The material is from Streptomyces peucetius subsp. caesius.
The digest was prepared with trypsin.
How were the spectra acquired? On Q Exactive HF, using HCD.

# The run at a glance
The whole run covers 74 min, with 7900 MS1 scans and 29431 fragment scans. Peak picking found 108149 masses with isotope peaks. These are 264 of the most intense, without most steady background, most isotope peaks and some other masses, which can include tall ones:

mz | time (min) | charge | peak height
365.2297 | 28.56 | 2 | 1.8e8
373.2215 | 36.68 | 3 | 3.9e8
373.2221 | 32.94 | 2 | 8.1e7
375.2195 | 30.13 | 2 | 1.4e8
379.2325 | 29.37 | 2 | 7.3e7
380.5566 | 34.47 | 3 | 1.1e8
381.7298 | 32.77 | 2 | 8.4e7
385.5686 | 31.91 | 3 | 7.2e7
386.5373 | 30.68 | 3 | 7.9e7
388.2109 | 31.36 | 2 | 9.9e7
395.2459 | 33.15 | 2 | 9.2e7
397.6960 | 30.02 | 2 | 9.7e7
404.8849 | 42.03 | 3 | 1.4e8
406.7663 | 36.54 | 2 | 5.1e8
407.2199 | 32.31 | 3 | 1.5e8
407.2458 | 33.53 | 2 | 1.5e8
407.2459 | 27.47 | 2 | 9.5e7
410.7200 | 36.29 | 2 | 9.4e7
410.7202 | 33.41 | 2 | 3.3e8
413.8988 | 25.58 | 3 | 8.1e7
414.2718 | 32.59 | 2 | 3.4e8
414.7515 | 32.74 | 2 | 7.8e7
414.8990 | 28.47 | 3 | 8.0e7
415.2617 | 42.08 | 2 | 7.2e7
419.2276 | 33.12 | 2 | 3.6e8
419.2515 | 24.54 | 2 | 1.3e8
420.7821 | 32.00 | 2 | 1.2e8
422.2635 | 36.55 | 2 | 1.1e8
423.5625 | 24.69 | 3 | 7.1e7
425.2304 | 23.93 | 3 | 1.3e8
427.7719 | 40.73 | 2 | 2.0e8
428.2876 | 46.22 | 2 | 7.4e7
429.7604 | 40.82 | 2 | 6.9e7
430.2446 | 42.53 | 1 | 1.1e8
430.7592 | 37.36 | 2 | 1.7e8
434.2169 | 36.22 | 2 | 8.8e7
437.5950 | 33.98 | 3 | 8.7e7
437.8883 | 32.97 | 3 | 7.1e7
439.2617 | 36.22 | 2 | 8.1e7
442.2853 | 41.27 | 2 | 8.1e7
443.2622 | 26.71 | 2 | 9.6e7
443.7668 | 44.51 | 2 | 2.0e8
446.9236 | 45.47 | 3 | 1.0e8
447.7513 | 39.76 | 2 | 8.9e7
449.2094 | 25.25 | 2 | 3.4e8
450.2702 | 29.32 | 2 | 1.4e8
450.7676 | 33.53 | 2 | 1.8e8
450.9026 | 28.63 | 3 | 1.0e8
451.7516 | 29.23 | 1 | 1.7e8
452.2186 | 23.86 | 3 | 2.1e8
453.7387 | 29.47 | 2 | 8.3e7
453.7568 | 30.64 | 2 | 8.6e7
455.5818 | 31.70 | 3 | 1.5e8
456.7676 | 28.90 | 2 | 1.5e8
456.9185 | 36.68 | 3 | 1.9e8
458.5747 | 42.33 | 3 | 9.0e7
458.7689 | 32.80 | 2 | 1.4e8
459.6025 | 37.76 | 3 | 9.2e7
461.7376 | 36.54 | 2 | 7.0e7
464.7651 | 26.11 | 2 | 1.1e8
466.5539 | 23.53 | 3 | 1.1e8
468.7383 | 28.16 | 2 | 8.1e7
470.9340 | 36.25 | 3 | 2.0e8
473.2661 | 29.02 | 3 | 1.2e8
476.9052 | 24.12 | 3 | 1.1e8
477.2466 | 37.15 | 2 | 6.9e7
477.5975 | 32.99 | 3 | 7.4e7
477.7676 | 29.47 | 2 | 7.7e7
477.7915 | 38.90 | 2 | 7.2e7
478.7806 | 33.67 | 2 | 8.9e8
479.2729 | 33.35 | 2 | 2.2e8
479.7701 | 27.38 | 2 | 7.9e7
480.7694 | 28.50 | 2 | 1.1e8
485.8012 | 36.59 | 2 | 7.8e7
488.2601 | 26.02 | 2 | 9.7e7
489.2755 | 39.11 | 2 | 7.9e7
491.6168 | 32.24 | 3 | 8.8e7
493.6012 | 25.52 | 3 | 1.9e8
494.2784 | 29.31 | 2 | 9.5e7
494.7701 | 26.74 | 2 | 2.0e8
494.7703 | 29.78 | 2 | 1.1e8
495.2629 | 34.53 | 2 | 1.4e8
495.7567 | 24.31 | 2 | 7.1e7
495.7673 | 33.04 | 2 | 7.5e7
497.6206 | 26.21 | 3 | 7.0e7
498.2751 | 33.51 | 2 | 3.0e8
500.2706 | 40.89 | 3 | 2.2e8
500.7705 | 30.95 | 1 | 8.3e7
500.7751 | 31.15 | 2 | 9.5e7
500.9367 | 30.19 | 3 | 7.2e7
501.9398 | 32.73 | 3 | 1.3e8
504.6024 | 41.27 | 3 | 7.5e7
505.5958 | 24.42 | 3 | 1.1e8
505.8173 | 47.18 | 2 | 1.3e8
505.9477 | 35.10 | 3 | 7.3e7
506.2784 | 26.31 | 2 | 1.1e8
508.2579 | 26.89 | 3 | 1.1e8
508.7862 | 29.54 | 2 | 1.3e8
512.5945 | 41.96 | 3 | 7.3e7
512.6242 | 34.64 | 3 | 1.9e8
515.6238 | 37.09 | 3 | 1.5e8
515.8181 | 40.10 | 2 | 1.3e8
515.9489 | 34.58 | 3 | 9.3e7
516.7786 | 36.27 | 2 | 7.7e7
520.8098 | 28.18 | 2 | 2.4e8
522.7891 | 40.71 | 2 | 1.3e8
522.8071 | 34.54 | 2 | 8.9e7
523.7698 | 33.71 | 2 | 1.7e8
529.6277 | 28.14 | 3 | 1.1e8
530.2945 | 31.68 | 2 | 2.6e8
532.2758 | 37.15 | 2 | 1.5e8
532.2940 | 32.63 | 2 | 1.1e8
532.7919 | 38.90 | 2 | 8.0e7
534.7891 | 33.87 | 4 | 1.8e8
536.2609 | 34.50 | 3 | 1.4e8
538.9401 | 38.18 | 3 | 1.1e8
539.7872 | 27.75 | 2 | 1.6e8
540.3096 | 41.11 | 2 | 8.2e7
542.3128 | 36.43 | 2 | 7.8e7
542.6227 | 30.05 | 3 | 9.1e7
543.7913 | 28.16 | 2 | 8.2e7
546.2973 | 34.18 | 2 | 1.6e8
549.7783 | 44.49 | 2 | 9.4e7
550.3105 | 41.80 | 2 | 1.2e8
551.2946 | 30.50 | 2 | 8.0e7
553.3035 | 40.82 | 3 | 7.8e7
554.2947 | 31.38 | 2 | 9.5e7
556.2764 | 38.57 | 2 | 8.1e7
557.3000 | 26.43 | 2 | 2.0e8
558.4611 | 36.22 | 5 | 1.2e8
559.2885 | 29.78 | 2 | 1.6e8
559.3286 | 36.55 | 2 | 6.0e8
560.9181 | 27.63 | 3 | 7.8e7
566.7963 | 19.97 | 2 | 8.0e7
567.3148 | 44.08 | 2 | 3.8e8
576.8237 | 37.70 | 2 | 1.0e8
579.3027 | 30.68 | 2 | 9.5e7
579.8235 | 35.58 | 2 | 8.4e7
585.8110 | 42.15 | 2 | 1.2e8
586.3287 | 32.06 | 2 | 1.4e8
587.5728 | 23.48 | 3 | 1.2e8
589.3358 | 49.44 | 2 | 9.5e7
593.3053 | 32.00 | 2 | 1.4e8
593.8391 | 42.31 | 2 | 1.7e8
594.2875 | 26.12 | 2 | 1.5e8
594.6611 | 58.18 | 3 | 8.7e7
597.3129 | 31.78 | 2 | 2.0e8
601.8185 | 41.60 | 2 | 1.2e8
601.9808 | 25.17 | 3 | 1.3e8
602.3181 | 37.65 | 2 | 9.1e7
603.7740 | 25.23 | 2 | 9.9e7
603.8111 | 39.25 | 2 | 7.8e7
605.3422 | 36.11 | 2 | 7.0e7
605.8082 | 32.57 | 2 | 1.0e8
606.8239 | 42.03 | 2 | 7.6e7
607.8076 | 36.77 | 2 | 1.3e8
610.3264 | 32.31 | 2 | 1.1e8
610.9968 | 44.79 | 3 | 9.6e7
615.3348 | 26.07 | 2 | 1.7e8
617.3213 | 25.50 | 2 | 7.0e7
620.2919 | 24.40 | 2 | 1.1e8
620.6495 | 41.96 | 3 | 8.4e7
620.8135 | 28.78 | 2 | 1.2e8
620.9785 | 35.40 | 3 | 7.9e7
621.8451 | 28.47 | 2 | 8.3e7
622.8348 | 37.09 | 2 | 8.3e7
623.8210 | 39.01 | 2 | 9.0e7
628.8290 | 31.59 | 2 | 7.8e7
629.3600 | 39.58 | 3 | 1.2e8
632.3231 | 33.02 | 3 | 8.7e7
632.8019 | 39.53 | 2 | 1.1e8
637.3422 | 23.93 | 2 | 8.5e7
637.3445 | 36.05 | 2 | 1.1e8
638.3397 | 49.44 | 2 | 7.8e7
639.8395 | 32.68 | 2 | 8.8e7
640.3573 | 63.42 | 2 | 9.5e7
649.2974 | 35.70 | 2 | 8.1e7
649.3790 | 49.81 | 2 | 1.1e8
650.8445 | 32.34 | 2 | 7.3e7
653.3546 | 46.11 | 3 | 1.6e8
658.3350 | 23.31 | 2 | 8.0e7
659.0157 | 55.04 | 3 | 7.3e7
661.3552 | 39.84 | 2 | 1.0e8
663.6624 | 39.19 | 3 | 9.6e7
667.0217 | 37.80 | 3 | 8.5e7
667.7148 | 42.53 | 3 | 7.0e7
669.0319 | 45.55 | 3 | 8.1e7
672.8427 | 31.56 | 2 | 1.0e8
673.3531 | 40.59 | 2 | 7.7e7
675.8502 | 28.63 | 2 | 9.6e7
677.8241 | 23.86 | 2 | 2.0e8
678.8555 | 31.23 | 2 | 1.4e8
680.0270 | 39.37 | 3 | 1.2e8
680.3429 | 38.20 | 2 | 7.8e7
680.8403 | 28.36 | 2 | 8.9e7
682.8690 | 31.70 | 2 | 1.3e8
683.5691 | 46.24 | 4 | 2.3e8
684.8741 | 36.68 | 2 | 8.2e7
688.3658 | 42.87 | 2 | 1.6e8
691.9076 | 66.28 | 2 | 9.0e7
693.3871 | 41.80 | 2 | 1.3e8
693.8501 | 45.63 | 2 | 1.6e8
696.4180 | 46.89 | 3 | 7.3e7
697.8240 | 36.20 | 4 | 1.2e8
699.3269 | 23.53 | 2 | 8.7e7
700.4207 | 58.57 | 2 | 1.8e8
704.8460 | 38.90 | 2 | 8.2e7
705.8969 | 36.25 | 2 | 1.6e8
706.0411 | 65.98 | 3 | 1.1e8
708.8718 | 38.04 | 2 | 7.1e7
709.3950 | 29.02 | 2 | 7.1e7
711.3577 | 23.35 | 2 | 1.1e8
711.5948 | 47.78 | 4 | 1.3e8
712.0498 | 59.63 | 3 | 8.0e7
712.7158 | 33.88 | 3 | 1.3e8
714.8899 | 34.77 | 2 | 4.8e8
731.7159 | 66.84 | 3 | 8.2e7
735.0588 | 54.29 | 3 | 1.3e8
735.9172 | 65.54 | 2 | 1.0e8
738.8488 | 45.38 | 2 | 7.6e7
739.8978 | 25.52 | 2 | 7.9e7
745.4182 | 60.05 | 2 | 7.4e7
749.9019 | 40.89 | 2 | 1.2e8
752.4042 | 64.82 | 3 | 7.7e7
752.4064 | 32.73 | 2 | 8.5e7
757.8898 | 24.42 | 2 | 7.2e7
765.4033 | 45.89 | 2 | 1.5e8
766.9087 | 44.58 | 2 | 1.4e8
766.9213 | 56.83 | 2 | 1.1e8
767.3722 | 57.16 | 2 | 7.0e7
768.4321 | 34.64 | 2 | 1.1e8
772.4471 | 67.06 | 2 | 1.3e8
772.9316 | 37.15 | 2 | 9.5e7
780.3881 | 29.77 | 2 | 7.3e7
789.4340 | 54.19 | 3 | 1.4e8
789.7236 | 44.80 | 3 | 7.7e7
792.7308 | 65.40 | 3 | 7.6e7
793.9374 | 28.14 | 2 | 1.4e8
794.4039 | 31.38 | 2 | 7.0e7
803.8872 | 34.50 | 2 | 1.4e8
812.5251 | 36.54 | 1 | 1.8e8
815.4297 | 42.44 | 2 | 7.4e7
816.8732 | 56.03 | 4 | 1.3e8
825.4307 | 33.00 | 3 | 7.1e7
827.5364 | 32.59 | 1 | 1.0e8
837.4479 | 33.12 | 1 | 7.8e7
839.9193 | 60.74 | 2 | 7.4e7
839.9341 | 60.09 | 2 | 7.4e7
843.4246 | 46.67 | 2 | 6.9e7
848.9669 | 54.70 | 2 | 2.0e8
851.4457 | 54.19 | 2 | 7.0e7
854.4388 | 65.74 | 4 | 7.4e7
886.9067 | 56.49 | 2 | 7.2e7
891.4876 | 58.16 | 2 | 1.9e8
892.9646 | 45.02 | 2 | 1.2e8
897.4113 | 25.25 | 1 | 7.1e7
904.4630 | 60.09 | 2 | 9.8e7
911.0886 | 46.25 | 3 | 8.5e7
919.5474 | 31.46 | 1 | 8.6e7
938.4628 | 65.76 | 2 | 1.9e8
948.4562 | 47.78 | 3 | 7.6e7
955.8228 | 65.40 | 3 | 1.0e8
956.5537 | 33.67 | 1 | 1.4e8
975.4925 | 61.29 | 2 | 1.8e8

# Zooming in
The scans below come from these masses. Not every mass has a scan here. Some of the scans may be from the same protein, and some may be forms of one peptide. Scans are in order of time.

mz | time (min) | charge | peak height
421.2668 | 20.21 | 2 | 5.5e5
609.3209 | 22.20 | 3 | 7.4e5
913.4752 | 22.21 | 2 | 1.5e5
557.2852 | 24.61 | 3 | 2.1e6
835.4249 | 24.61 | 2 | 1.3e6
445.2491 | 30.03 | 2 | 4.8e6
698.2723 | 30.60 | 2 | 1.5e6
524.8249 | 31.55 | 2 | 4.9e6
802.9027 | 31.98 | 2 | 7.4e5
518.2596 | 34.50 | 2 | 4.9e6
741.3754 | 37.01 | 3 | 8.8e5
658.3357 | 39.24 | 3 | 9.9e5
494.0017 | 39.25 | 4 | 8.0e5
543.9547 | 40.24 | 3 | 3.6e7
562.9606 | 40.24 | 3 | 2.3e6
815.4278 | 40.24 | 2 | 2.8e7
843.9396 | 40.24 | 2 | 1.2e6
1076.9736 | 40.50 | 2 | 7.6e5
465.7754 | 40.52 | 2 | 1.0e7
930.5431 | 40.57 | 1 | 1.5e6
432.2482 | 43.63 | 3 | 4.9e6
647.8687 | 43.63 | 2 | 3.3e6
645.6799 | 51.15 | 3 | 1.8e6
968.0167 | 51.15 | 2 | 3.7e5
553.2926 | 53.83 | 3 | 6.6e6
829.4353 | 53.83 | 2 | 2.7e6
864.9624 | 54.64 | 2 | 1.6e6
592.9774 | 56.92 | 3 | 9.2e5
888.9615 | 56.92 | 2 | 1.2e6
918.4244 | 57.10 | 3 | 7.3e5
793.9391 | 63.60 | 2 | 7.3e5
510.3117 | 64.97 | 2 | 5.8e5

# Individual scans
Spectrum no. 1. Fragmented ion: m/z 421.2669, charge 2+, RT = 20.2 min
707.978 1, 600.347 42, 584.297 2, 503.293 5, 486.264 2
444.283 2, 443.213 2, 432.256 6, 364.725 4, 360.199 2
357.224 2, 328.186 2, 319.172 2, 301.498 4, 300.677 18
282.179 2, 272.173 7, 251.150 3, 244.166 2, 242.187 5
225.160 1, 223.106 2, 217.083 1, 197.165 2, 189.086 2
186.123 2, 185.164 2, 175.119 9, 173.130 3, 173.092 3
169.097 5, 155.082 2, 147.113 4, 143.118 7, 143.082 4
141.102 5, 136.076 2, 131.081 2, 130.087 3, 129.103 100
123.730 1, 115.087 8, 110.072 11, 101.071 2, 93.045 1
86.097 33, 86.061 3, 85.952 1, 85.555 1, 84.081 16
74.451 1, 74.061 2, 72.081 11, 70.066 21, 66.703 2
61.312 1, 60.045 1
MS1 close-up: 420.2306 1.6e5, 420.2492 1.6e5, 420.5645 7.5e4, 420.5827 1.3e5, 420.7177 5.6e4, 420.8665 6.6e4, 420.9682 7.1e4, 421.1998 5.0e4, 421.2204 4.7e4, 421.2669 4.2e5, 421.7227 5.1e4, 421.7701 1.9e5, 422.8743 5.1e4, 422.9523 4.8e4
Fragment annotation: 175.119: y1, 319.172: y3, 432.256: y4, 503.293: y5, 600.347: y6, 300.677: y6 2+, 364.725: y7 2+, 242.187: b2, 486.264: y5-NH3, 225.160: b2-NH3, 282.179: internal PAL, 60.045: immonium S, 70.066: immonium P, 84.081: immonium K-NH3, 86.097: immonium L/I
Call: IKPALSGR (good, 95%)
Source protein: Histidinol dehydrogenase (hisD, A0ABY6IKK9)

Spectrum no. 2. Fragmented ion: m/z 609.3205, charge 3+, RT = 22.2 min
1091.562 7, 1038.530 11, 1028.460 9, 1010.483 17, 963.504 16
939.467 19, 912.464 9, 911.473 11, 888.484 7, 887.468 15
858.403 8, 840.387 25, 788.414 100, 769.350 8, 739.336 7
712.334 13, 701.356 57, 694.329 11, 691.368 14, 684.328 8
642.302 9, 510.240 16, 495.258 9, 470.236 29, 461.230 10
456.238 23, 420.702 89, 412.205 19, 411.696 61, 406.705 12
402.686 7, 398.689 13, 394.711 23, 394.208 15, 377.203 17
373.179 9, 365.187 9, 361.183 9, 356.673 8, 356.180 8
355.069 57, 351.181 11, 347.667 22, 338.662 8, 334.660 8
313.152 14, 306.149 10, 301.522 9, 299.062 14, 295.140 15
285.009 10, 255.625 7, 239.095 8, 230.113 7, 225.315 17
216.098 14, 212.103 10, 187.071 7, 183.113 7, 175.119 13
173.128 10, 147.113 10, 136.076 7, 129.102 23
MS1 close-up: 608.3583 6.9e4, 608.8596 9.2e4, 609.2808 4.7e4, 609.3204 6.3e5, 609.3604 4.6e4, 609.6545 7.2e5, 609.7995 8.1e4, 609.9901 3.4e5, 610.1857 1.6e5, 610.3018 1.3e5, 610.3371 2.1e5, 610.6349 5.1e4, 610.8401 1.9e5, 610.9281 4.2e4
Fragment annotation: 147.113: y1, 377.203: y3, 691.368: y7, 788.414: y8, 394.711: y8 2+, 373.179: b3, 510.240: b4, 255.625: b4 2+, 306.149: b5 2+, 712.334: b6, 356.673: b6 2+, 840.387: b7, 420.702: b7 2+, 939.467: b8, 470.236: b8 2+, 1038.530: b9, 129.102: y1-H2O, 694.329: b6-H2O, 347.667: b6-H2O 2+, 411.696: b7-H2O 2+, 461.230: b8-H2O 2+, 911.473: a8, 212.103: internal PGG, 216.098: internal GGT, 230.113: internal TQ, 313.152: internal PGGT
Call: RSEHTTQVVPGGTVTEK (firm, 99%)
Source protein: Histidinol dehydrogenase (hisD, A0ABY6IKK9)

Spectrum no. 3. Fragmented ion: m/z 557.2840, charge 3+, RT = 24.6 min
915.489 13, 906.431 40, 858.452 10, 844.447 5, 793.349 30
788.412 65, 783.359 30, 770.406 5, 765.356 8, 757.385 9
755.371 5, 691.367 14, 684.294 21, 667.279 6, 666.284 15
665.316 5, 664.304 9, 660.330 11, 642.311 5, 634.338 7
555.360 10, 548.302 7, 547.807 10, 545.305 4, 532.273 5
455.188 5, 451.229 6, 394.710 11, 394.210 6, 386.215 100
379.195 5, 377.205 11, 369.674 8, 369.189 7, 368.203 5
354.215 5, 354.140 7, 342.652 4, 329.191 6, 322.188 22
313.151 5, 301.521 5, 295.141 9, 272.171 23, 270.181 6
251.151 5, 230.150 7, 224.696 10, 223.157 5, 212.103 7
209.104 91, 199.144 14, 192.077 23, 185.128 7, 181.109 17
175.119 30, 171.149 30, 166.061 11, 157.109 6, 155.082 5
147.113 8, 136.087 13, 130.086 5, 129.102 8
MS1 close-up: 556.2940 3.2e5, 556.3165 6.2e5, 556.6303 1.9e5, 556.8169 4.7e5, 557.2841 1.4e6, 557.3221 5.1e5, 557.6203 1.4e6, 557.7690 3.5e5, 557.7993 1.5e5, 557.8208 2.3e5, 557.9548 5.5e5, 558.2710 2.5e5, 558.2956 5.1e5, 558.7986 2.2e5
Relative to scan 2, the neutral mass is about 156.11 Da lighter. The peaks in common include scan 2's y1, y3, y7, y8 and y8 2+. Shifted by that mass, divided by the ion's charge: scan 2's b4 to 354.140 (b3 here), b7 to 684.294 (b6 here), b7 2+ to 342.652 (b6 2+ here), b8 to 783.359 (b7 here).
Fragment annotation: 147.113: y1, 377.205: y3, 634.338: y6, 691.367: y7, 788.412: y8, 394.710: y8 2+, 354.140: b3, 455.188: b4, 684.294: b6, 342.652: b6 2+, 783.359: b7, 129.102: y1-H2O, 130.086: y1-NH3, 770.406: y8-H2O, 666.284: b6-H2O, 667.279: b6-NH3, 765.356: b7-H2O, 755.371: a7, 212.103: internal PGG, 313.151: internal PGGT
Call: SEHTTQVVPGGTVTEK (firm, 99%)
Source protein: Histidinol dehydrogenase (hisD, A0ABY6IKK9)

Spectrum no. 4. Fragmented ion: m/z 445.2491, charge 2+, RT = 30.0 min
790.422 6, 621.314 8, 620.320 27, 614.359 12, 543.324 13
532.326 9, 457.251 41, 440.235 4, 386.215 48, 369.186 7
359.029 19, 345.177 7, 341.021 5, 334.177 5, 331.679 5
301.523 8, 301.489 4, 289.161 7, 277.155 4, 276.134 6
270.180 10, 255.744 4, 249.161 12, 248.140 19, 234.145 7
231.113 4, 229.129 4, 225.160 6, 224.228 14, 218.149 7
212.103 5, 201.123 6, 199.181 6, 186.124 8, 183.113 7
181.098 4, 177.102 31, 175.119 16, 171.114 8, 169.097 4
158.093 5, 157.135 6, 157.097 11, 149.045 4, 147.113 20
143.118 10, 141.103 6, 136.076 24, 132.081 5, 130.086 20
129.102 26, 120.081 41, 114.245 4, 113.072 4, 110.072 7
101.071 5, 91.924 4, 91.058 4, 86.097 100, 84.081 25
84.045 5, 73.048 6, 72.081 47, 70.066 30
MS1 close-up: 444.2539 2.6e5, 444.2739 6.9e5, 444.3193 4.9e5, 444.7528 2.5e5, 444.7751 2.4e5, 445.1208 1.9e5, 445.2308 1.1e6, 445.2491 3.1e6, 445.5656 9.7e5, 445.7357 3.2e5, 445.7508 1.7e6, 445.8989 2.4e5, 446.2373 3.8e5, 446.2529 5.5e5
Fragment annotation: 175.119: y1, 289.161: y3, 386.215: y4, 457.251: y5, 229.129: y5 2+, 620.320: y6, 790.422: y8, 157.097: b2, 270.180: b3, 158.093: y1-NH3, 369.186: y4-NH3, 129.102: a2, 141.103: internal AP-CO, 143.118: internal GL-CO, 169.097: internal AP, 171.114: internal GL, 212.103: internal PGG, 249.161: internal LY-CO, 277.155: internal LY, 334.177: internal GLY, 70.066: immonium P, 72.081: immonium V, 86.097: immonium L/I, 136.076: immonium Y
Call: VGLYAPGGR (firm, 99%)
Source protein: Histidinol dehydrogenase (hisD, A0ABY6IKK9)

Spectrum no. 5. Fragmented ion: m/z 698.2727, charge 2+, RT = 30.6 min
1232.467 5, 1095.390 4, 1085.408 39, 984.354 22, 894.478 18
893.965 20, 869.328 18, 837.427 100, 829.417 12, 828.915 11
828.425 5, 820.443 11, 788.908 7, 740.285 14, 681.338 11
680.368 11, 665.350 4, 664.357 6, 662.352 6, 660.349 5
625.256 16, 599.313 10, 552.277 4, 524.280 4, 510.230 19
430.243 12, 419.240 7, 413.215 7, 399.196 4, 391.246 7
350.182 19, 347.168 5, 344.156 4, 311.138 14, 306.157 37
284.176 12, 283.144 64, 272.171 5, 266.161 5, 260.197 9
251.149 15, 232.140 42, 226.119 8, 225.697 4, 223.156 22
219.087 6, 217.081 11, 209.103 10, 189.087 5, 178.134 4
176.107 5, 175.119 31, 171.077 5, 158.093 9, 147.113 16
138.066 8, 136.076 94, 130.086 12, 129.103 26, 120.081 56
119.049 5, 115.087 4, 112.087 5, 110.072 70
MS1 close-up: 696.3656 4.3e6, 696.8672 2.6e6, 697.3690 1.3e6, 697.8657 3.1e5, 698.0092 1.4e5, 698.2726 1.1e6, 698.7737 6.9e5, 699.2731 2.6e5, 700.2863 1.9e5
Fragment annotation: 175.119: y1, 232.140: y2, 347.168: y3, 510.230: y4, 625.256: y5, 740.285: y6, 869.328: y7, 984.354: y8, 1085.408: y9, 1232.467: y10, 311.138: b2, 158.093: y1-NH3, 283.144: a2, 189.087: internal TD-CO, 217.081: internal TD, 112.087: immonium R-NH3, 120.081: immonium F, 136.076: immonium Y
Call: YFTDEDDYDGR (firm, 99%)
Source protein: GMC family oxidoreductase N-terminal domain-containing protein (OGH68_22450, A0ABY6IAR3)

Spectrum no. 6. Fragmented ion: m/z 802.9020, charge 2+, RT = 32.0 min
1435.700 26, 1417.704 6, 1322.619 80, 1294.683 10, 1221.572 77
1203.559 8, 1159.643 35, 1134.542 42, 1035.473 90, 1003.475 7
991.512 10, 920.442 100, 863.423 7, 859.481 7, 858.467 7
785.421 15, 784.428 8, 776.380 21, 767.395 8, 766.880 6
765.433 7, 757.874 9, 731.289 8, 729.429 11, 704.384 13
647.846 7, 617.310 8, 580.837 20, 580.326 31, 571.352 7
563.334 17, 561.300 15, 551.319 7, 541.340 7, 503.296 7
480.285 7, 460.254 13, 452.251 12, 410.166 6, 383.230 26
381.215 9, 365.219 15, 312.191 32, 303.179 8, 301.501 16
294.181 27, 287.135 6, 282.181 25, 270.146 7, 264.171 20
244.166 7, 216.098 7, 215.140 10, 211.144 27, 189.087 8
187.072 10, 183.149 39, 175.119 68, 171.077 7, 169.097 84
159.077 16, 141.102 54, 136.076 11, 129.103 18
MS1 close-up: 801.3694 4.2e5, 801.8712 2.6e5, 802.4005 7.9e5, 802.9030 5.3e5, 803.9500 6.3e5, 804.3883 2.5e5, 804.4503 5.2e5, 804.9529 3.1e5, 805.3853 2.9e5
Fragment annotation: 175.119: y1, 460.254: y4, 561.300: y5, 863.423: y8, 920.442: y9, 1035.473: y10, 1134.542: y11, 1221.572: y12, 1322.619: y13, 1435.700: y14, 766.880: y15 2+, 169.097: b2, 282.181: b3, 383.230: b4, 1203.559: y12-H2O, 1417.704: y14-H2O, 757.874: y15-H2O 2+, 264.171: b3-H2O, 365.219: b4-H2O, 452.251: b5-H2O, 551.319: b6-H2O, 141.102: a2, 159.077: internal TG, 171.077: internal TS-H2O, 183.149: internal PL-CO, 189.087: internal TS, 211.144: internal PL, 215.140: internal LT, 216.098: internal SQ, 287.135: internal QTG, 294.181: internal PLT-H2O, 312.191: internal PLT
Call: APLTSVDGSSQTGLDR with an M+1 precursor (firm, 99%)

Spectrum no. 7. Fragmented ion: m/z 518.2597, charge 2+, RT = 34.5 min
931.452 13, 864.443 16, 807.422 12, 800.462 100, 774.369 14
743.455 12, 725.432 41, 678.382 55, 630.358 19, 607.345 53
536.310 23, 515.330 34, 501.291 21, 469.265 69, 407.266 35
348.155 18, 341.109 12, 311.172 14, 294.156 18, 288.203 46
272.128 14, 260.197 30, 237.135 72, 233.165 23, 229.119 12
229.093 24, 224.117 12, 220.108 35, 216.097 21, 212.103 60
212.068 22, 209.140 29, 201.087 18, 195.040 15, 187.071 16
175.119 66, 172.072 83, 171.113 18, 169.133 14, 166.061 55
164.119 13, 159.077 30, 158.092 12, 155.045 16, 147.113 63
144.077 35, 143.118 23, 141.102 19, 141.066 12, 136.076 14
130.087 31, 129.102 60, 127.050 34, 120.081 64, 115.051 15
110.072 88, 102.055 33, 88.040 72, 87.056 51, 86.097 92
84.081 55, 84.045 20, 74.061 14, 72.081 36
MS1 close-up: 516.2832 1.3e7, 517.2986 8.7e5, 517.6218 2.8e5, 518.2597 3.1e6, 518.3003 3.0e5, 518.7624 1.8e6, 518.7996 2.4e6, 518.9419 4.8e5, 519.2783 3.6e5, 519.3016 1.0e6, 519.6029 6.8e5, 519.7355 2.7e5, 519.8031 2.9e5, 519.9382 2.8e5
Fragment annotation: 147.113: y1, 260.197: y2, 407.266: y3, 536.310: y4, 607.345: y5, 678.382: y6, 807.422: y7, 864.443: y8, 172.072: b2, 229.093: b3, 129.102: y1-H2O, 130.087: y1-NH3, 155.045: b2-NH3, 212.068: b3-NH3, 341.109: b4-NH3, 87.056: a1, 144.077: a2, 348.155: internal AEF, 84.045: immonium E-H2O, 84.081: immonium K-NH3, 86.097: immonium L/I, 102.055: immonium E, 120.081: immonium F
Call: NGGEAAEFLK (firm, 99%)

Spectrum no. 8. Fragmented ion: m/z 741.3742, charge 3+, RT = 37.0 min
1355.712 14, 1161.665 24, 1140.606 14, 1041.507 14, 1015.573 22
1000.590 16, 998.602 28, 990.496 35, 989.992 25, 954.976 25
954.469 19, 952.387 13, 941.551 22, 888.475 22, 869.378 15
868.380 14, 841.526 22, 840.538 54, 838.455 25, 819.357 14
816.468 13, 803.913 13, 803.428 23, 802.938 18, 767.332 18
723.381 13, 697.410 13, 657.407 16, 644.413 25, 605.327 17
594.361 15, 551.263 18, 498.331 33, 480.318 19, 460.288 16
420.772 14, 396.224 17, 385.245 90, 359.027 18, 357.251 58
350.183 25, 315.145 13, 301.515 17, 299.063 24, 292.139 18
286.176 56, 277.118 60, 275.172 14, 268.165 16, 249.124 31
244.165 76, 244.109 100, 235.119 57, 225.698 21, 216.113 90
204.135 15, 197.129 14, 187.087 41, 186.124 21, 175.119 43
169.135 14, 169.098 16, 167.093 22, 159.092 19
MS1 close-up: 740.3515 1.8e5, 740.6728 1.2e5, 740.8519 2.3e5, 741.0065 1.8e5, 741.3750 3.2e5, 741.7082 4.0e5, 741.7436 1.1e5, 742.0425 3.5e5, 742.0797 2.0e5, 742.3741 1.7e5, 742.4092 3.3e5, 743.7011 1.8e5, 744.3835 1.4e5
Fragment annotation: 204.135: y2, 275.172: y3, 460.288: y4, 644.413: y6, 840.538: y8, 420.772: y8 2+, 998.602: y10, 1161.665: y11, 803.428: y15 2+, 954.469: y18 2+, 989.992: y19 2+, 244.109: b2, 315.145: b3, 186.124: y2-H2O, 216.113: a2, 268.165: internal APV, 159.092: immonium W, 954.976: y18 2+ isotope, 990.496: y19 2+ isotope
Call: GWASNTYSGHYSAPVALK(+57.02)AGK (good, 90%)

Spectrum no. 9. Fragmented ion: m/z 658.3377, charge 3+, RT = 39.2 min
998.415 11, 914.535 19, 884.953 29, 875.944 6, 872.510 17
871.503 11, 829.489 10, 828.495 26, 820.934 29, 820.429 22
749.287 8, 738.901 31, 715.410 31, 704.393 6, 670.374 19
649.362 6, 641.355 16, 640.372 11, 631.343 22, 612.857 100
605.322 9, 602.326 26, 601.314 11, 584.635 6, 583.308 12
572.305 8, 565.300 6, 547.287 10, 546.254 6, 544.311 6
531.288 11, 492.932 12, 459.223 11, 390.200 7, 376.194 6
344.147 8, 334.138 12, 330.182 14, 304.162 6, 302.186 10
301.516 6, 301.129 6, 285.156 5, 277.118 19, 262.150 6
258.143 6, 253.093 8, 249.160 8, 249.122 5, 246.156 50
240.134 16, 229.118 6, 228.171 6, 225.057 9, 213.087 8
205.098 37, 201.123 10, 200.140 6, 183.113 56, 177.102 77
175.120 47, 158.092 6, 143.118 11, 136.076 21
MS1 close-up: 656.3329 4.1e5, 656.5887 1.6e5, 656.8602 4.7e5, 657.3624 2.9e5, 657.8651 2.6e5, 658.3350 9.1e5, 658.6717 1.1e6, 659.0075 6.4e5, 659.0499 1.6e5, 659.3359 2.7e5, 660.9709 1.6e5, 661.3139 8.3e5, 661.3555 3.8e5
Fragment annotation: 175.120: y1, 304.162: y2, 605.322: y5, 704.393: y6, 914.535: y8, 612.857: y11 2+, 670.374: y12 2+, 738.901: y13 2+, 820.429: y14 2+, 547.287: y14 3+, 884.953: y15 2+, 205.098: b2, 334.138: b3, 749.287: b6, 158.092: y1-NH3, 875.944: y15-H2O 2+, 177.102: a2, 249.122: internal FE-CO, 253.093: internal HD, 277.118: internal FE, 301.129: internal YH, 136.076: immonium Y, 820.934: y14 2+ isotope
Call: GFEYHDGPRPLVLTSER (firm, 99%)

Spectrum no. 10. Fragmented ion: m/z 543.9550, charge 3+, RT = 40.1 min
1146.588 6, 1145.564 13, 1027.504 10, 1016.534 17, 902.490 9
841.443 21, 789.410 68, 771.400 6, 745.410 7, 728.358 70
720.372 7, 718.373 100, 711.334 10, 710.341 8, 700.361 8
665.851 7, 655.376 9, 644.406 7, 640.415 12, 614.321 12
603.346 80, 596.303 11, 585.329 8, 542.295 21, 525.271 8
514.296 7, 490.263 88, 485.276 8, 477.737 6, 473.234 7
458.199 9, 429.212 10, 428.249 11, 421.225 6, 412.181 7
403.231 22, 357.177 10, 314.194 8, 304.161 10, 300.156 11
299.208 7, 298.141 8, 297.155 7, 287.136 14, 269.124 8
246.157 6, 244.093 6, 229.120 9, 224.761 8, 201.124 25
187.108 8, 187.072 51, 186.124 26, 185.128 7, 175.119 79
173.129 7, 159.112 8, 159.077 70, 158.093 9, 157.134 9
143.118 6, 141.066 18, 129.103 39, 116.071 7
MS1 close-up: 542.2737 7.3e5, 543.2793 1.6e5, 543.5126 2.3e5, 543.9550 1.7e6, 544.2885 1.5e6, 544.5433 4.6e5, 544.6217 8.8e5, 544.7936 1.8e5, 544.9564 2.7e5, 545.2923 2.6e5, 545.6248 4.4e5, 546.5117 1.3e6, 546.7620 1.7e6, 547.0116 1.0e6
Fragment annotation: 175.119: y1, 304.161: y2, 403.231: y3, 490.263: y4, 603.346: y5, 718.373: y6, 789.410: y7, 902.490: y8, 1016.534: y9, 665.851: y12 2+, 187.072: b2, 300.156: b3, 357.177: b4, 485.276: b5, 614.321: b6, 728.358: b7, 841.443: b8, 421.225: b8 2+, 1027.504: b10, 158.093: y1-NH3, 287.136: y2-NH3, 473.234: y4-NH3, 700.361: y6-H2O, 771.400: y7-H2O, 596.303: b6-H2O, 710.341: b7-H2O, 711.334: b7-NH3, 159.077: a2, 157.134: internal AL-CO, 159.112: internal SV-CO, 173.129: internal LS-CO, 185.128: internal AL, 186.124: internal GK, 187.108: internal SV, 201.124: internal LS, 229.120: internal DL, 244.093: internal EN, 299.208: internal LGK, 428.249: internal LGKE, 429.212: internal GKEN
Call: DALGKENIADLSVER (firm, 99%)

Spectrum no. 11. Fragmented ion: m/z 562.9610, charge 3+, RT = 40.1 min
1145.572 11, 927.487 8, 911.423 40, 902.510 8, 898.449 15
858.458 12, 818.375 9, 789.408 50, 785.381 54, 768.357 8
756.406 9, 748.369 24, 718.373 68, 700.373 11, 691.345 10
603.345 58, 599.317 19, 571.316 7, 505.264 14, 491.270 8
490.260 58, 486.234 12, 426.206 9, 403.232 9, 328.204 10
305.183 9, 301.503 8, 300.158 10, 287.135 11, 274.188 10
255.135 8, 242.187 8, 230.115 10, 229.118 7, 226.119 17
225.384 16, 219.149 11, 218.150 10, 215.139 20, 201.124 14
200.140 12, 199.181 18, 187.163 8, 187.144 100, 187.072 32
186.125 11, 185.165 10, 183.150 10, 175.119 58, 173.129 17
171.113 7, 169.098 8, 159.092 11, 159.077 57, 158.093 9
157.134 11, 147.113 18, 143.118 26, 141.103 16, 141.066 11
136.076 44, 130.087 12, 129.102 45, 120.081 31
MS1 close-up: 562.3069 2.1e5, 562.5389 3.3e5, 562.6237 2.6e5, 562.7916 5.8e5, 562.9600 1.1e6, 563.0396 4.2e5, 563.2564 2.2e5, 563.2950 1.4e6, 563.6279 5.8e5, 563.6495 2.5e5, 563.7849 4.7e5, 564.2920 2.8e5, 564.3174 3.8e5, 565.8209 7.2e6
Compared with scan 10, the neutral mass is about 57.02 Da heavier. Recurring here: that scan's b3, y1, y3, y4, y5, y6, y7 and y8. Shifted by that mass: scan 10's b7 to 785.381, b8 to 898.449.
Fragment annotation: 175.119: y1, 403.232: y3, 490.260: y4, 603.345: y5, 718.373: y6, 789.408: y7, 902.510: y8, 1145.572: y10, 187.072: b2, 300.158: b3, 785.381: b7, 898.449: b8, 599.317: b11 2+, 158.093: y1-NH3, 287.135: y2-NH3, 700.373: y6-H2O, 768.357: b7-NH3, 748.369: b14-NH3 2+, 159.077: a2, 143.118: internal LG-CO, 171.113: internal LG, 173.129: internal LS-CO, 201.124: internal LS, 229.118: internal DL, 486.234: internal GK(+57.02)EN
Call: DALGK(+57.02)ENIADLSVER (fair, 65%); alternatively DALGKE(+57.02)NIADLSVER (speculative, 5%); alternatively anything else (speculative, 30%)
Too few site-determining ions to place the modification firmly.

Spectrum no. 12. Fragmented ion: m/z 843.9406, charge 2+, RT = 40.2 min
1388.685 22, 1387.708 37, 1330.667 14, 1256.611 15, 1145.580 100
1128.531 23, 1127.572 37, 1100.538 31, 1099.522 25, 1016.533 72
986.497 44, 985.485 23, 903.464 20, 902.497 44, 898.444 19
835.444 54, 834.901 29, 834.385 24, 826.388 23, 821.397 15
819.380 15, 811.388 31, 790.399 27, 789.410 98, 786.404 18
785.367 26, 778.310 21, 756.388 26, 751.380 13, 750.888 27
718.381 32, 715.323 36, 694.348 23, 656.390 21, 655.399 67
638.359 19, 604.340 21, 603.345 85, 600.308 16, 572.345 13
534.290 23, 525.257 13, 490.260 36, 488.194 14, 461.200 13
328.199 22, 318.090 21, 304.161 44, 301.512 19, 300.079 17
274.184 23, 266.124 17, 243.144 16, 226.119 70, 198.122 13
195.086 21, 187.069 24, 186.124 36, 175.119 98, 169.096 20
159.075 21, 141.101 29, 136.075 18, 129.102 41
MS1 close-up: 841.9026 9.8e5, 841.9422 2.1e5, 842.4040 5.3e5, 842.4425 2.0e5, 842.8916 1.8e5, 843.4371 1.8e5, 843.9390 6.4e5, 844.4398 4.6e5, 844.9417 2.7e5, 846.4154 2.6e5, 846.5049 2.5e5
Against scan 10, the neutral mass is about 57.02 Da heavier. Recurring here: that scan's y1, y2, y4, y5, y6, y7, y8 and y9. Shifted by that mass: scan 10's b7 to 785.367.
Fragment annotation: 175.119: y1, 304.161: y2, 490.260: y4, 603.345: y5, 718.381: y6, 789.410: y7, 902.497: y8, 1016.533: y9, 1145.580: y10, 1387.708: y12, 187.069: b2, 785.367: b7, 1127.572: y10-H2O, 1128.531: y10-NH3, 525.257: b5-NH3, 159.075: a2
Call: DALGK(+57.02)ENIADLSVER (fair, 70%); alternatively anything else (speculative, 30%)

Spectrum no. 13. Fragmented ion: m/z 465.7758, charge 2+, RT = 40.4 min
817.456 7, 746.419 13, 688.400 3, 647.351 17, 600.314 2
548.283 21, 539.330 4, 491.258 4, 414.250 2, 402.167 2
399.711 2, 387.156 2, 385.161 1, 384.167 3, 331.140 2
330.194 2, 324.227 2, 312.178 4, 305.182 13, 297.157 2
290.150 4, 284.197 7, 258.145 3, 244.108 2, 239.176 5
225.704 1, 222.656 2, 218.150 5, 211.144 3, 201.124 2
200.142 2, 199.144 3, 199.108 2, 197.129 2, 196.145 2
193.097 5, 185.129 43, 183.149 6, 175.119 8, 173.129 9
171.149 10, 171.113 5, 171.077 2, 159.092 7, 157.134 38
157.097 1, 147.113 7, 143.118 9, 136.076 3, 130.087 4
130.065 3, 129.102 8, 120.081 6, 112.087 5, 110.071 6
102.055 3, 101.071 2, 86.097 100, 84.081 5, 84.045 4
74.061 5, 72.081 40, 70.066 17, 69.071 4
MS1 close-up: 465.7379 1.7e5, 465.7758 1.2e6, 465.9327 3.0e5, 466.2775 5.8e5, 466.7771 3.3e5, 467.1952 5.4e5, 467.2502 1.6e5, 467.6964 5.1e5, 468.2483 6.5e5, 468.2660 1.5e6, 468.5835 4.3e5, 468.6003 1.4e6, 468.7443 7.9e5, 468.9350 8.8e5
Fragment annotation: 147.113: y1, 218.150: y2, 305.182: y3, 491.258: y4, 548.283: y5, 647.351: y6, 746.419: y7, 817.456: y8, 185.129: b2, 284.197: b3, 129.102: y1-H2O, 130.087: y1-NH3, 201.124: y2-NH3, 157.134: a2, 143.118: internal AV-CO, 157.097: internal VG, 171.113: internal AV, 171.149: internal VV-CO, 199.144: internal VV, 244.108: internal GW, 331.140: internal GWS, 72.081: immonium V, 84.081: immonium K-NH3, 86.097: immonium L/I, 159.092: immonium W
Call: IAVVGWSAK (firm, 99%)

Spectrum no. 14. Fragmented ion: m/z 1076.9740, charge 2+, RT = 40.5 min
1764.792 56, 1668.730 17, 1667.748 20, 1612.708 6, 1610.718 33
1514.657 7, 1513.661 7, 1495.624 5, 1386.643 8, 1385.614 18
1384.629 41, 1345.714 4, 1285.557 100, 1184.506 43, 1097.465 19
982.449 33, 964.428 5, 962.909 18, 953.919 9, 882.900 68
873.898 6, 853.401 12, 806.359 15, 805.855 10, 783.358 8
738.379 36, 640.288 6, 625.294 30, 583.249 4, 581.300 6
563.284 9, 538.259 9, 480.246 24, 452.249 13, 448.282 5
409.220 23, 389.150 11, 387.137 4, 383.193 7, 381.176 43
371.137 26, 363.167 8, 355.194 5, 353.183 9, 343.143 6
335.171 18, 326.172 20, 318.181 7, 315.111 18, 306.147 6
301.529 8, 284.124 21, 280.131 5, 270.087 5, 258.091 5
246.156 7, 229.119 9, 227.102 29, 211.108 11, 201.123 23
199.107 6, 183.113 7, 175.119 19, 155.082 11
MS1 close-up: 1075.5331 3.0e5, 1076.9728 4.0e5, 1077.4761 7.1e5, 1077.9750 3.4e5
Fragment annotation: 175.119: y1, 246.156: y2, 409.220: y3, 538.259: y4, 625.294: y5, 738.379: y6, 853.401: y7, 982.449: y8, 1097.465: y9, 1184.506: y10, 1285.557: y11, 1384.629: y12, 1513.661: y13, 1610.718: y14, 805.855: y14 2+, 1667.748: y15, 1764.792: y16, 882.900: y16 2+, 962.909: y17 2+, 229.119: b2, 389.150: b3, 964.428: y8-H2O, 873.898: y16-H2O 2+, 953.919: y17-H2O 2+, 211.108: b2-H2O, 371.137: b3-H2O, 201.123: a2, 155.082: internal PG, 199.107: internal PE-CO, 227.102: internal PE, 258.091: internal C(+57.02)P, 284.124: internal GPE, 315.111: internal C(+57.02)PG, 326.172: internal PEV, 381.176: internal PGPE, 383.193: internal GPEV, 480.246: internal PGPEV, 806.359: y14 2+ isotope, 1514.657: y13 isotope
Call: EVC(+57.02)PGPEVTSDEDISEYAR (firm, 99%)
Source protein: GMC family oxidoreductase N-terminal domain-containing protein (OGH68_22450, A0ABY6IAR3)

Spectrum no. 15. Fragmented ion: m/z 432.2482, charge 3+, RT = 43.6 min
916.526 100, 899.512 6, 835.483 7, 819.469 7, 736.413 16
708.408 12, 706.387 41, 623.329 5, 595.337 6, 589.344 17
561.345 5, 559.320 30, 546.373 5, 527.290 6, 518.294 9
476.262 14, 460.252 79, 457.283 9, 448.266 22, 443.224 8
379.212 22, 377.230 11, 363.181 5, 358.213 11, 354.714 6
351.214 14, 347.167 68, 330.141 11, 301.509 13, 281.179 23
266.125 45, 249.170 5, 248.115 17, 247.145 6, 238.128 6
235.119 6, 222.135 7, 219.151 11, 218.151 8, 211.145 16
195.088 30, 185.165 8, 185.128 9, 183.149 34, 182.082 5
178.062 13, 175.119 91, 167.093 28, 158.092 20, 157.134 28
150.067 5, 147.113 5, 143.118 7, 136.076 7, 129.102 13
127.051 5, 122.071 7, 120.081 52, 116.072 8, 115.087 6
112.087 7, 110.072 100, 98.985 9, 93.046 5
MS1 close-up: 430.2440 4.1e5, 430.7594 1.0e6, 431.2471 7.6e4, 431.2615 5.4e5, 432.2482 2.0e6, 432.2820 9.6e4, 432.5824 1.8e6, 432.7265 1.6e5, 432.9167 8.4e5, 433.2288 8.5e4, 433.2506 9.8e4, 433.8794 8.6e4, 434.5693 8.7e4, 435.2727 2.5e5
Fragment annotation: 175.119: y1, 347.167: y3, 460.252: y4, 559.320: y5, 706.387: y6, 819.469: y7, 916.526: y8, 527.290: y9 2+, 185.128: b2, 379.212: b4, 476.262: b5, 589.344: b6, 736.413: b7, 835.483: b8, 158.092: y1-NH3, 330.141: y3-NH3, 443.224: y4-NH3, 518.294: y9-H2O 2+, 157.134: a2, 351.214: a4, 448.266: a5, 167.093: internal GH-CO, 183.149: internal PI-CO, 195.088: internal GH, 211.145: internal PI, 219.151: internal FV-CO, 235.119: internal HP, 247.145: internal FV, 266.125: internal AGH, 358.213: internal PIF, 363.181: internal AGHP, 457.283: internal PIFV, 110.072: immonium H, 112.087: immonium R-NH3, 120.081: immonium F
Call: LAGHPIFVIGDR (firm, 99%)

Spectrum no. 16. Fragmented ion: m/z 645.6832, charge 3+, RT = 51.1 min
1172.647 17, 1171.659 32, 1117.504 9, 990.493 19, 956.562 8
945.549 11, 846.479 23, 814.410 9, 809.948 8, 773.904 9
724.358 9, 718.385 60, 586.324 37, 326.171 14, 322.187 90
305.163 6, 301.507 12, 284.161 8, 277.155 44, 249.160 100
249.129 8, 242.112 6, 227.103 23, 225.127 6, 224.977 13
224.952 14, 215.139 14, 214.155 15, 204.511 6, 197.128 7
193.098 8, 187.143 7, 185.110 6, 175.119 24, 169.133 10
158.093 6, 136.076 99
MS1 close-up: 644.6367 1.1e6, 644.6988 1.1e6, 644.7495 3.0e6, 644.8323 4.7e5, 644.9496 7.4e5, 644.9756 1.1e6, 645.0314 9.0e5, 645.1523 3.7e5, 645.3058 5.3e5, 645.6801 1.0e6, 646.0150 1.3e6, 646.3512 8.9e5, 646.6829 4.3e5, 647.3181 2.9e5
Fragment annotation: 175.119: y1, 322.187: y2, 718.385: y6, 846.479: y7, 945.549: y8, 1171.659: y10, 586.324: y10 2+, 277.155: b2, 990.493: b9, 158.093: y1-NH3, 305.163: y2-NH3, 249.160: a2, 187.143: internal LT-CO, 197.128: internal LT-H2O, 215.139: internal LT, 227.103: internal PE, 326.171: internal PEV, 136.076: immonium Y
Call: LYLTSADPEVKPALDFR (good, 90%)
Source protein: GMC family oxidoreductase N-terminal domain-containing protein (OGH68_22450, A0ABY6IAR3)

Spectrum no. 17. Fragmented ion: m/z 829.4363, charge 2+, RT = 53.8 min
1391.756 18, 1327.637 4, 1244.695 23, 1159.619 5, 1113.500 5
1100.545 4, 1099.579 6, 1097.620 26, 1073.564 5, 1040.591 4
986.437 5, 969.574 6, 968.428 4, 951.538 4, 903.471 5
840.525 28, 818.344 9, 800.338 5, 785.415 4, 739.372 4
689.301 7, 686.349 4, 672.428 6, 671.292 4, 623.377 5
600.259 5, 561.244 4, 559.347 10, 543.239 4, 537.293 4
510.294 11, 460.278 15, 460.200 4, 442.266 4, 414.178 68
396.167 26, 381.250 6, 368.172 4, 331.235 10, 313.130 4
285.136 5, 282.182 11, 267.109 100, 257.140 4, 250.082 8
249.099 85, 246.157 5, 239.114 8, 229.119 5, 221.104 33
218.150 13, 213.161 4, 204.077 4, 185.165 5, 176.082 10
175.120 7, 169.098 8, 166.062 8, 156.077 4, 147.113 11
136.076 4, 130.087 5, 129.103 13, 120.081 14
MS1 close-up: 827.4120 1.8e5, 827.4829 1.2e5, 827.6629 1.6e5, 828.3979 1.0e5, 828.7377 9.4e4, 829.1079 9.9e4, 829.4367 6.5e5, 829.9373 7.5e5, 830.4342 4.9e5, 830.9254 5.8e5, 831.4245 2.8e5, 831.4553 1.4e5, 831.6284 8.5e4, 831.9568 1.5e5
Fragment annotation: 147.113: y1, 218.150: y2, 331.235: y3, 460.278: y4, 559.347: y5, 672.428: y6, 840.525: y8, 969.574: y9, 1040.591: y10, 1097.620: y11, 1244.695: y12, 1391.756: y13, 267.109: b2, 414.178: b3, 561.244: b4, 689.301: b6, 818.344: b7, 986.437: b9, 1327.637: b12, 129.103: y1-H2O, 130.087: y1-NH3, 442.266: y4-H2O, 951.538: y9-H2O, 249.099: b2-H2O, 396.167: b3-H2O, 543.239: b4-H2O, 600.259: b5-H2O, 671.292: b6-H2O, 800.338: b7-H2O, 968.428: b9-H2O, 239.114: a2, 169.098: internal PA, 185.165: internal LV-CO, 213.161: internal LV, 229.119: internal VE, 257.140: internal HF-CO, 282.182: internal PAL, 285.136: internal HF, 381.250: internal PALV, 510.294: internal PALVE, 623.377: internal PALVEL, 120.081: immonium F
Call: EHFFGAEPALVELAK (firm, 99%)

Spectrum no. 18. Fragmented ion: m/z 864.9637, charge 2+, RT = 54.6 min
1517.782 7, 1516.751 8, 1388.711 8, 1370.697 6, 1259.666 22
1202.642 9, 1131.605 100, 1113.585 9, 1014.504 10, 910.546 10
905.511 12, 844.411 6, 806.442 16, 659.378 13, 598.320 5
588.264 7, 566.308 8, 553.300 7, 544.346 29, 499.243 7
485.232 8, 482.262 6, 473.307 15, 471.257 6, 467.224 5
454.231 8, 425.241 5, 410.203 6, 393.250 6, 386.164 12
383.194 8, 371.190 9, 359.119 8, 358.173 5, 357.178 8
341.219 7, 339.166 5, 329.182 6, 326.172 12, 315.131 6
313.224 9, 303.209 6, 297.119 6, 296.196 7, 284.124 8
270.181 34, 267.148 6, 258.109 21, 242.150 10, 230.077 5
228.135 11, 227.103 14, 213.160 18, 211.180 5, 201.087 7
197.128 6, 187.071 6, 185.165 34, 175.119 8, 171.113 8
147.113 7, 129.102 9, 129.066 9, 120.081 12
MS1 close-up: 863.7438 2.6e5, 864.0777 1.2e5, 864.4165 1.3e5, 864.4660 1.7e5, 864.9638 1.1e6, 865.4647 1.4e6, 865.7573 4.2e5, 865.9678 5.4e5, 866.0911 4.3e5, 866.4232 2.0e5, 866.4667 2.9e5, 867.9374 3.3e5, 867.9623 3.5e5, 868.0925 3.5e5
Fragment annotation: 147.113: y1, 473.307: y5, 544.346: y6, 659.378: y7, 806.442: y8, 905.511: y9, 1131.605: y11, 566.308: y11 2+, 1202.642: y12, 1259.666: y13, 1388.711: y14, 213.160: b2, 270.181: b3, 341.219: b4, 598.320: b7, 129.102: y1-H2O, 1370.697: y14-H2O, 185.165: a2, 313.224: a4, 129.066: internal GA, 171.113: internal LG, 187.071: internal EG, 201.087: internal AE, 227.103: internal PE, 228.135: internal GLG, 242.150: internal LGA, 258.109: internal GAE, 315.131: internal GAEG, 326.172: internal PEV, 357.178: internal DAGL, 588.264: internal PEVFD, 120.081: immonium F
Call: VLGAEGAPEVFDAGLGVK (firm, 99%)

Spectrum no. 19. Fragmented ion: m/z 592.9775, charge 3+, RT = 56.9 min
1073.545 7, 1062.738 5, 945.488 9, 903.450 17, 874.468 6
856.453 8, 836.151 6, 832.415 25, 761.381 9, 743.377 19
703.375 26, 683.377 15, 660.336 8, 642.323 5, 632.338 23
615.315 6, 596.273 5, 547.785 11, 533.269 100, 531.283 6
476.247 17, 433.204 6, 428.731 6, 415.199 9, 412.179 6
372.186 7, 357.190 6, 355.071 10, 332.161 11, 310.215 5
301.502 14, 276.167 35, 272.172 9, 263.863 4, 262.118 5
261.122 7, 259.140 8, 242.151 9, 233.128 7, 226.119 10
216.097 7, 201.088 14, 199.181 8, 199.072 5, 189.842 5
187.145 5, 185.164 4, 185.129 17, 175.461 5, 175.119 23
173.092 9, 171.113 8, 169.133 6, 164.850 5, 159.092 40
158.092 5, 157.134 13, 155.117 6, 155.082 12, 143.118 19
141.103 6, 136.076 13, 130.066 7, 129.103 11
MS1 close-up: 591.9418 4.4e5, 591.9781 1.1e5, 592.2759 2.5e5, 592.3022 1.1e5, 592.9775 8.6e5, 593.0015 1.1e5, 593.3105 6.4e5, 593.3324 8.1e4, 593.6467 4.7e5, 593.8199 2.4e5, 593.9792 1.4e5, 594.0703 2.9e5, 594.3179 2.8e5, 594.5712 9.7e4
Fragment annotation: 175.119: y1, 276.167: y2, 476.247: y4, 533.269: y5, 632.338: y6, 703.375: y7, 832.415: y8, 903.450: y9, 185.129: b2, 242.151: b3, 660.336: b7, 761.381: b8, 874.468: b9, 158.092: y1-NH3, 259.140: y2-NH3, 615.315: y6-NH3, 642.323: b7-H2O, 743.377: b8-H2O, 856.453: b9-H2O, 157.134: a2, 143.118: internal AV-CO, 155.082: internal AT-H2O, 171.113: internal AV, 173.092: internal AT, 201.088: internal AE, 216.097: internal AGS, 233.128: internal PY-CO, 261.122: internal PY, 332.161: internal PYA, 136.076: immonium Y
Call: LAGSPYATLAEAVGAETR (firm, 99%)

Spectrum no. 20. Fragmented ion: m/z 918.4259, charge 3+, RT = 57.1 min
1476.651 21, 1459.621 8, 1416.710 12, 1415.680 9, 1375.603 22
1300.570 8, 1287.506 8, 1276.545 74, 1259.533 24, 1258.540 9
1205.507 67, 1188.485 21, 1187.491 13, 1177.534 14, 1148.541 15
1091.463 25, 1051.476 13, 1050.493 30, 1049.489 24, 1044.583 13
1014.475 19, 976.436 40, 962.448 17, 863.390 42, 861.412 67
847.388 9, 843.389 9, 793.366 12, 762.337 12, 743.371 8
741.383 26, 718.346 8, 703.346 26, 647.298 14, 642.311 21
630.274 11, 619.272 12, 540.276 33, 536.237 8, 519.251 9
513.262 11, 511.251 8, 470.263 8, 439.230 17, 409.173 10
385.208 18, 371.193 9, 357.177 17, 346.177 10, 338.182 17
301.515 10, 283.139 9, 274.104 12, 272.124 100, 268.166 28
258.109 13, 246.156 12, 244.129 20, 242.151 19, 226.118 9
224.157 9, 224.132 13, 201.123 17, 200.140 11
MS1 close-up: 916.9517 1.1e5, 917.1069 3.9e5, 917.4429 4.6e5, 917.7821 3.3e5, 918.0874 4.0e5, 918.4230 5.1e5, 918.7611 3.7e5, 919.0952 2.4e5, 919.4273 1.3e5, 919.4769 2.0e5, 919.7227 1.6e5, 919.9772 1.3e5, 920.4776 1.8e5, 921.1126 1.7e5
Fragment annotation: 338.182: y2, 439.230: y3, 540.276: y4, 703.346: y5, 861.412: y7, 976.436: y8, 1091.463: y9, 1205.507: y10, 1276.545: y11, 1375.603: y12, 1476.651: y13, 272.124: b3, 385.208: b4, 513.262: b5, 642.311: b6, 741.383: b7, 1014.475: b10, 1177.534: b11, 1187.491: y10-H2O, 1188.485: y10-NH3, 1258.540: y11-H2O, 1459.621: y13-NH3, 244.129: a3, 201.123: internal VT, 242.151: internal IQ, 258.109: internal QE, 274.104: internal SAD, 357.177: internal QEV, 371.193: internal IQE, 470.263: internal VIQE, 1259.533: y11-H2O isotope
Call: DGVIQEVSADYVTVANDDGTYTTYR with an M+1 precursor (firm, 99%)

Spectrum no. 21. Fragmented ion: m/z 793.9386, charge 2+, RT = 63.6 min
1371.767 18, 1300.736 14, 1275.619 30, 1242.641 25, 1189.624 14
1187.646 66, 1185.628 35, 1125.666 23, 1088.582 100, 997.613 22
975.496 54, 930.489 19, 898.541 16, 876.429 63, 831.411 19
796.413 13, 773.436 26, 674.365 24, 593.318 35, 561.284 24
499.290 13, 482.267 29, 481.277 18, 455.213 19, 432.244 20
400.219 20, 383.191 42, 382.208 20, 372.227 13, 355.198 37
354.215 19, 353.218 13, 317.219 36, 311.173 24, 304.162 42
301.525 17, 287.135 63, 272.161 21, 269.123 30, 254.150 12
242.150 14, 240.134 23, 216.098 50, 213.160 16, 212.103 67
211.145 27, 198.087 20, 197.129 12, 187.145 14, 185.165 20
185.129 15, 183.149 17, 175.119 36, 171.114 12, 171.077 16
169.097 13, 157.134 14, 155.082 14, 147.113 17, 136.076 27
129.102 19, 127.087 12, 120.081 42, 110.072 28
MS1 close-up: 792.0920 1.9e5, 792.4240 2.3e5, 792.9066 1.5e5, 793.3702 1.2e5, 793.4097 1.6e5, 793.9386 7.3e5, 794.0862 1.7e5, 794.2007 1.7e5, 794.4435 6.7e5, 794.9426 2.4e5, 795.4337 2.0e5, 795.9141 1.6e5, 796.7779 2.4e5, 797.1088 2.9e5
Fragment annotation: 147.113: y1, 317.219: y3, 432.244: y4, 561.284: y5, 674.365: y6, 876.429: y8, 975.496: y9, 1088.582: y10, 1187.646: y11, 1300.736: y12, 1371.767: y13, 216.098: b2, 287.135: b3, 400.219: b4, 499.290: b5, 129.102: y1-H2O, 198.087: b2-H2O, 269.123: b3-H2O, 382.208: b4-H2O, 383.191: b4-NH3, 481.277: b5-H2O, 482.267: b5-NH3, 372.227: a4, 157.134: internal AI-CO, 171.114: internal GL, 185.129: internal AI, 185.165: internal IV-CO, 213.160: internal IV, 254.150: internal SAI-H2O, 272.161: internal SAI
Call: QSAIVLVSDIEDGLK (firm, 99%)
Source protein: Histidinol dehydrogenase (hisD, A0ABY6IKK9)

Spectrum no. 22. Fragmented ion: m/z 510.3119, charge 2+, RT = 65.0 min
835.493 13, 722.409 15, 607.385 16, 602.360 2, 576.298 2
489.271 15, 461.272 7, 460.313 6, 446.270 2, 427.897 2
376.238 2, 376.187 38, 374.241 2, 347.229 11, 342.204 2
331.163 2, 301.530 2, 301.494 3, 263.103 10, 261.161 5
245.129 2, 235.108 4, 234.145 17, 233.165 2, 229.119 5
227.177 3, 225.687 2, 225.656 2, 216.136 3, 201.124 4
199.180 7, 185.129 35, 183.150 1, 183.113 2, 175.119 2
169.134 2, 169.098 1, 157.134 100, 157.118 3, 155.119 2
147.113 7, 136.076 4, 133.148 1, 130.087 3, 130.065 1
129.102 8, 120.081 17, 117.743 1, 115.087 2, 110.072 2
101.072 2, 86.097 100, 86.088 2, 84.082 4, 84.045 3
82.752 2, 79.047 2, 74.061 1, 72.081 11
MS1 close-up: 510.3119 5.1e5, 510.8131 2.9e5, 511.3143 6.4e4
Fragment annotation: 147.113: y1, 234.145: y2, 347.229: y3, 460.313: y4, 607.385: y5, 722.409: y6, 835.493: y7, 185.129: b2, 129.102: y1-H2O, 130.087: y1-NH3, 216.136: y2-H2O, 157.134: a2, 183.113: internal IS-H2O, 199.180: internal LL-CO, 201.124: internal IS, 227.177: internal LL, 229.119: internal LD, 233.165: internal FL-CO, 235.108: internal DF-CO, 261.161: internal FL, 263.103: internal DF, 342.204: internal LLD, 374.241: internal FLI, 376.187: internal LDF, 489.271: internal LLDF, 84.082: immonium K-NH3, 86.097: immonium L/I, 120.081: immonium F
Call: ALLDFLISK (firm, 99%)

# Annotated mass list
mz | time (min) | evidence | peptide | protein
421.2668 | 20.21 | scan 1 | IKPALSGR | hisD
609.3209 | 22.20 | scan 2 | RSEHTTQVVPGGTVTEK | hisD
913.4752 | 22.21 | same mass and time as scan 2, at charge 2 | RSEHTTQVVPGGTVTEK | hisD
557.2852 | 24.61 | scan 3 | SEHTTQVVPGGTVTEK | hisD
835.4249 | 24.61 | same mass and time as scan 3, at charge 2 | SEHTTQVVPGGTVTEK | hisD
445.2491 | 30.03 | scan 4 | VGLYAPGGR | hisD
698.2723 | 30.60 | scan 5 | YFTDEDDYDGR | GMC family oxidoreductase N-terminal domain-containing protein (A0ABY6IAR3)
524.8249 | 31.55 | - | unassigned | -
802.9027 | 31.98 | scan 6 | APLTSVDGSSQTGLDR with an M+1 precursor | -
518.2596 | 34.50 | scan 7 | NGGEAAEFLK | -
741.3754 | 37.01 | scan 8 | GWASNTYSGHYSAPVALK(+57.02)AGK | -
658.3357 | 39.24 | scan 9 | GFEYHDGPRPLVLTSER | -
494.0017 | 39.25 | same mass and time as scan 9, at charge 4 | GFEYHDGPRPLVLTSER | -
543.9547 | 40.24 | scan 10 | DALGKENIADLSVER | -
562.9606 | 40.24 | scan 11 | DALGK(+57.02)ENIADLSVER (uncertain) | -
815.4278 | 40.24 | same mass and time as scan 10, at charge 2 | DALGKENIADLSVER | -
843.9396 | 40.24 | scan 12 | DALGK(+57.02)ENIADLSVER (uncertain) | -
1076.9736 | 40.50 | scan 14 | EVC(+57.02)PGPEVTSDEDISEYAR | GMC family oxidoreductase N-terminal domain-containing protein (A0ABY6IAR3)
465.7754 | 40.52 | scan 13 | IAVVGWSAK | -
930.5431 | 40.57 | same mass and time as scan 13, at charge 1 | IAVVGWSAK | -
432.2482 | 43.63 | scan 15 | LAGHPIFVIGDR | -
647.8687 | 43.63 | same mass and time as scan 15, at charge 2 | LAGHPIFVIGDR | -
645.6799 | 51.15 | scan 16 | LYLTSADPEVKPALDFR | GMC family oxidoreductase N-terminal domain-containing protein (A0ABY6IAR3)
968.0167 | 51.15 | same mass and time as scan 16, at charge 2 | LYLTSADPEVKPALDFR | GMC family oxidoreductase N-terminal domain-containing protein (A0ABY6IAR3)
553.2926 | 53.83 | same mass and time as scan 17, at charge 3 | EHFFGAEPALVELAK | -
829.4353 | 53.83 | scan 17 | EHFFGAEPALVELAK | -
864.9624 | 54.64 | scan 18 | VLGAEGAPEVFDAGLGVK | -
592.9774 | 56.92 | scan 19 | LAGSPYATLAEAVGAETR | -
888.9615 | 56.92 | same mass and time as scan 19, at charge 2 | LAGSPYATLAEAVGAETR | -
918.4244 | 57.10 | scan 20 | DGVIQEVSADYVTVANDDGTYTTYR with an M+1 precursor | -
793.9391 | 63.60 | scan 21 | QSAIVLVSDIEDGLK | hisD
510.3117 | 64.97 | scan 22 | ALLDFLISK | -

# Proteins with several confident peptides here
- Scans 1, 2, 3, 4 and 21: 5 peptides of Histidinol dehydrogenase (hisD, A0ABY6IKK9). These scans cover residues 108-124, 131-139 and 312-334 of its 450 residues.
- Scans 5, 14 and 16: 3 peptides of GMC family oxidoreductase N-terminal domain-containing protein (OGH68_22450, A0ABY6IAR3). These scans cover residues 366-393 and 418-436 of its 515 residues.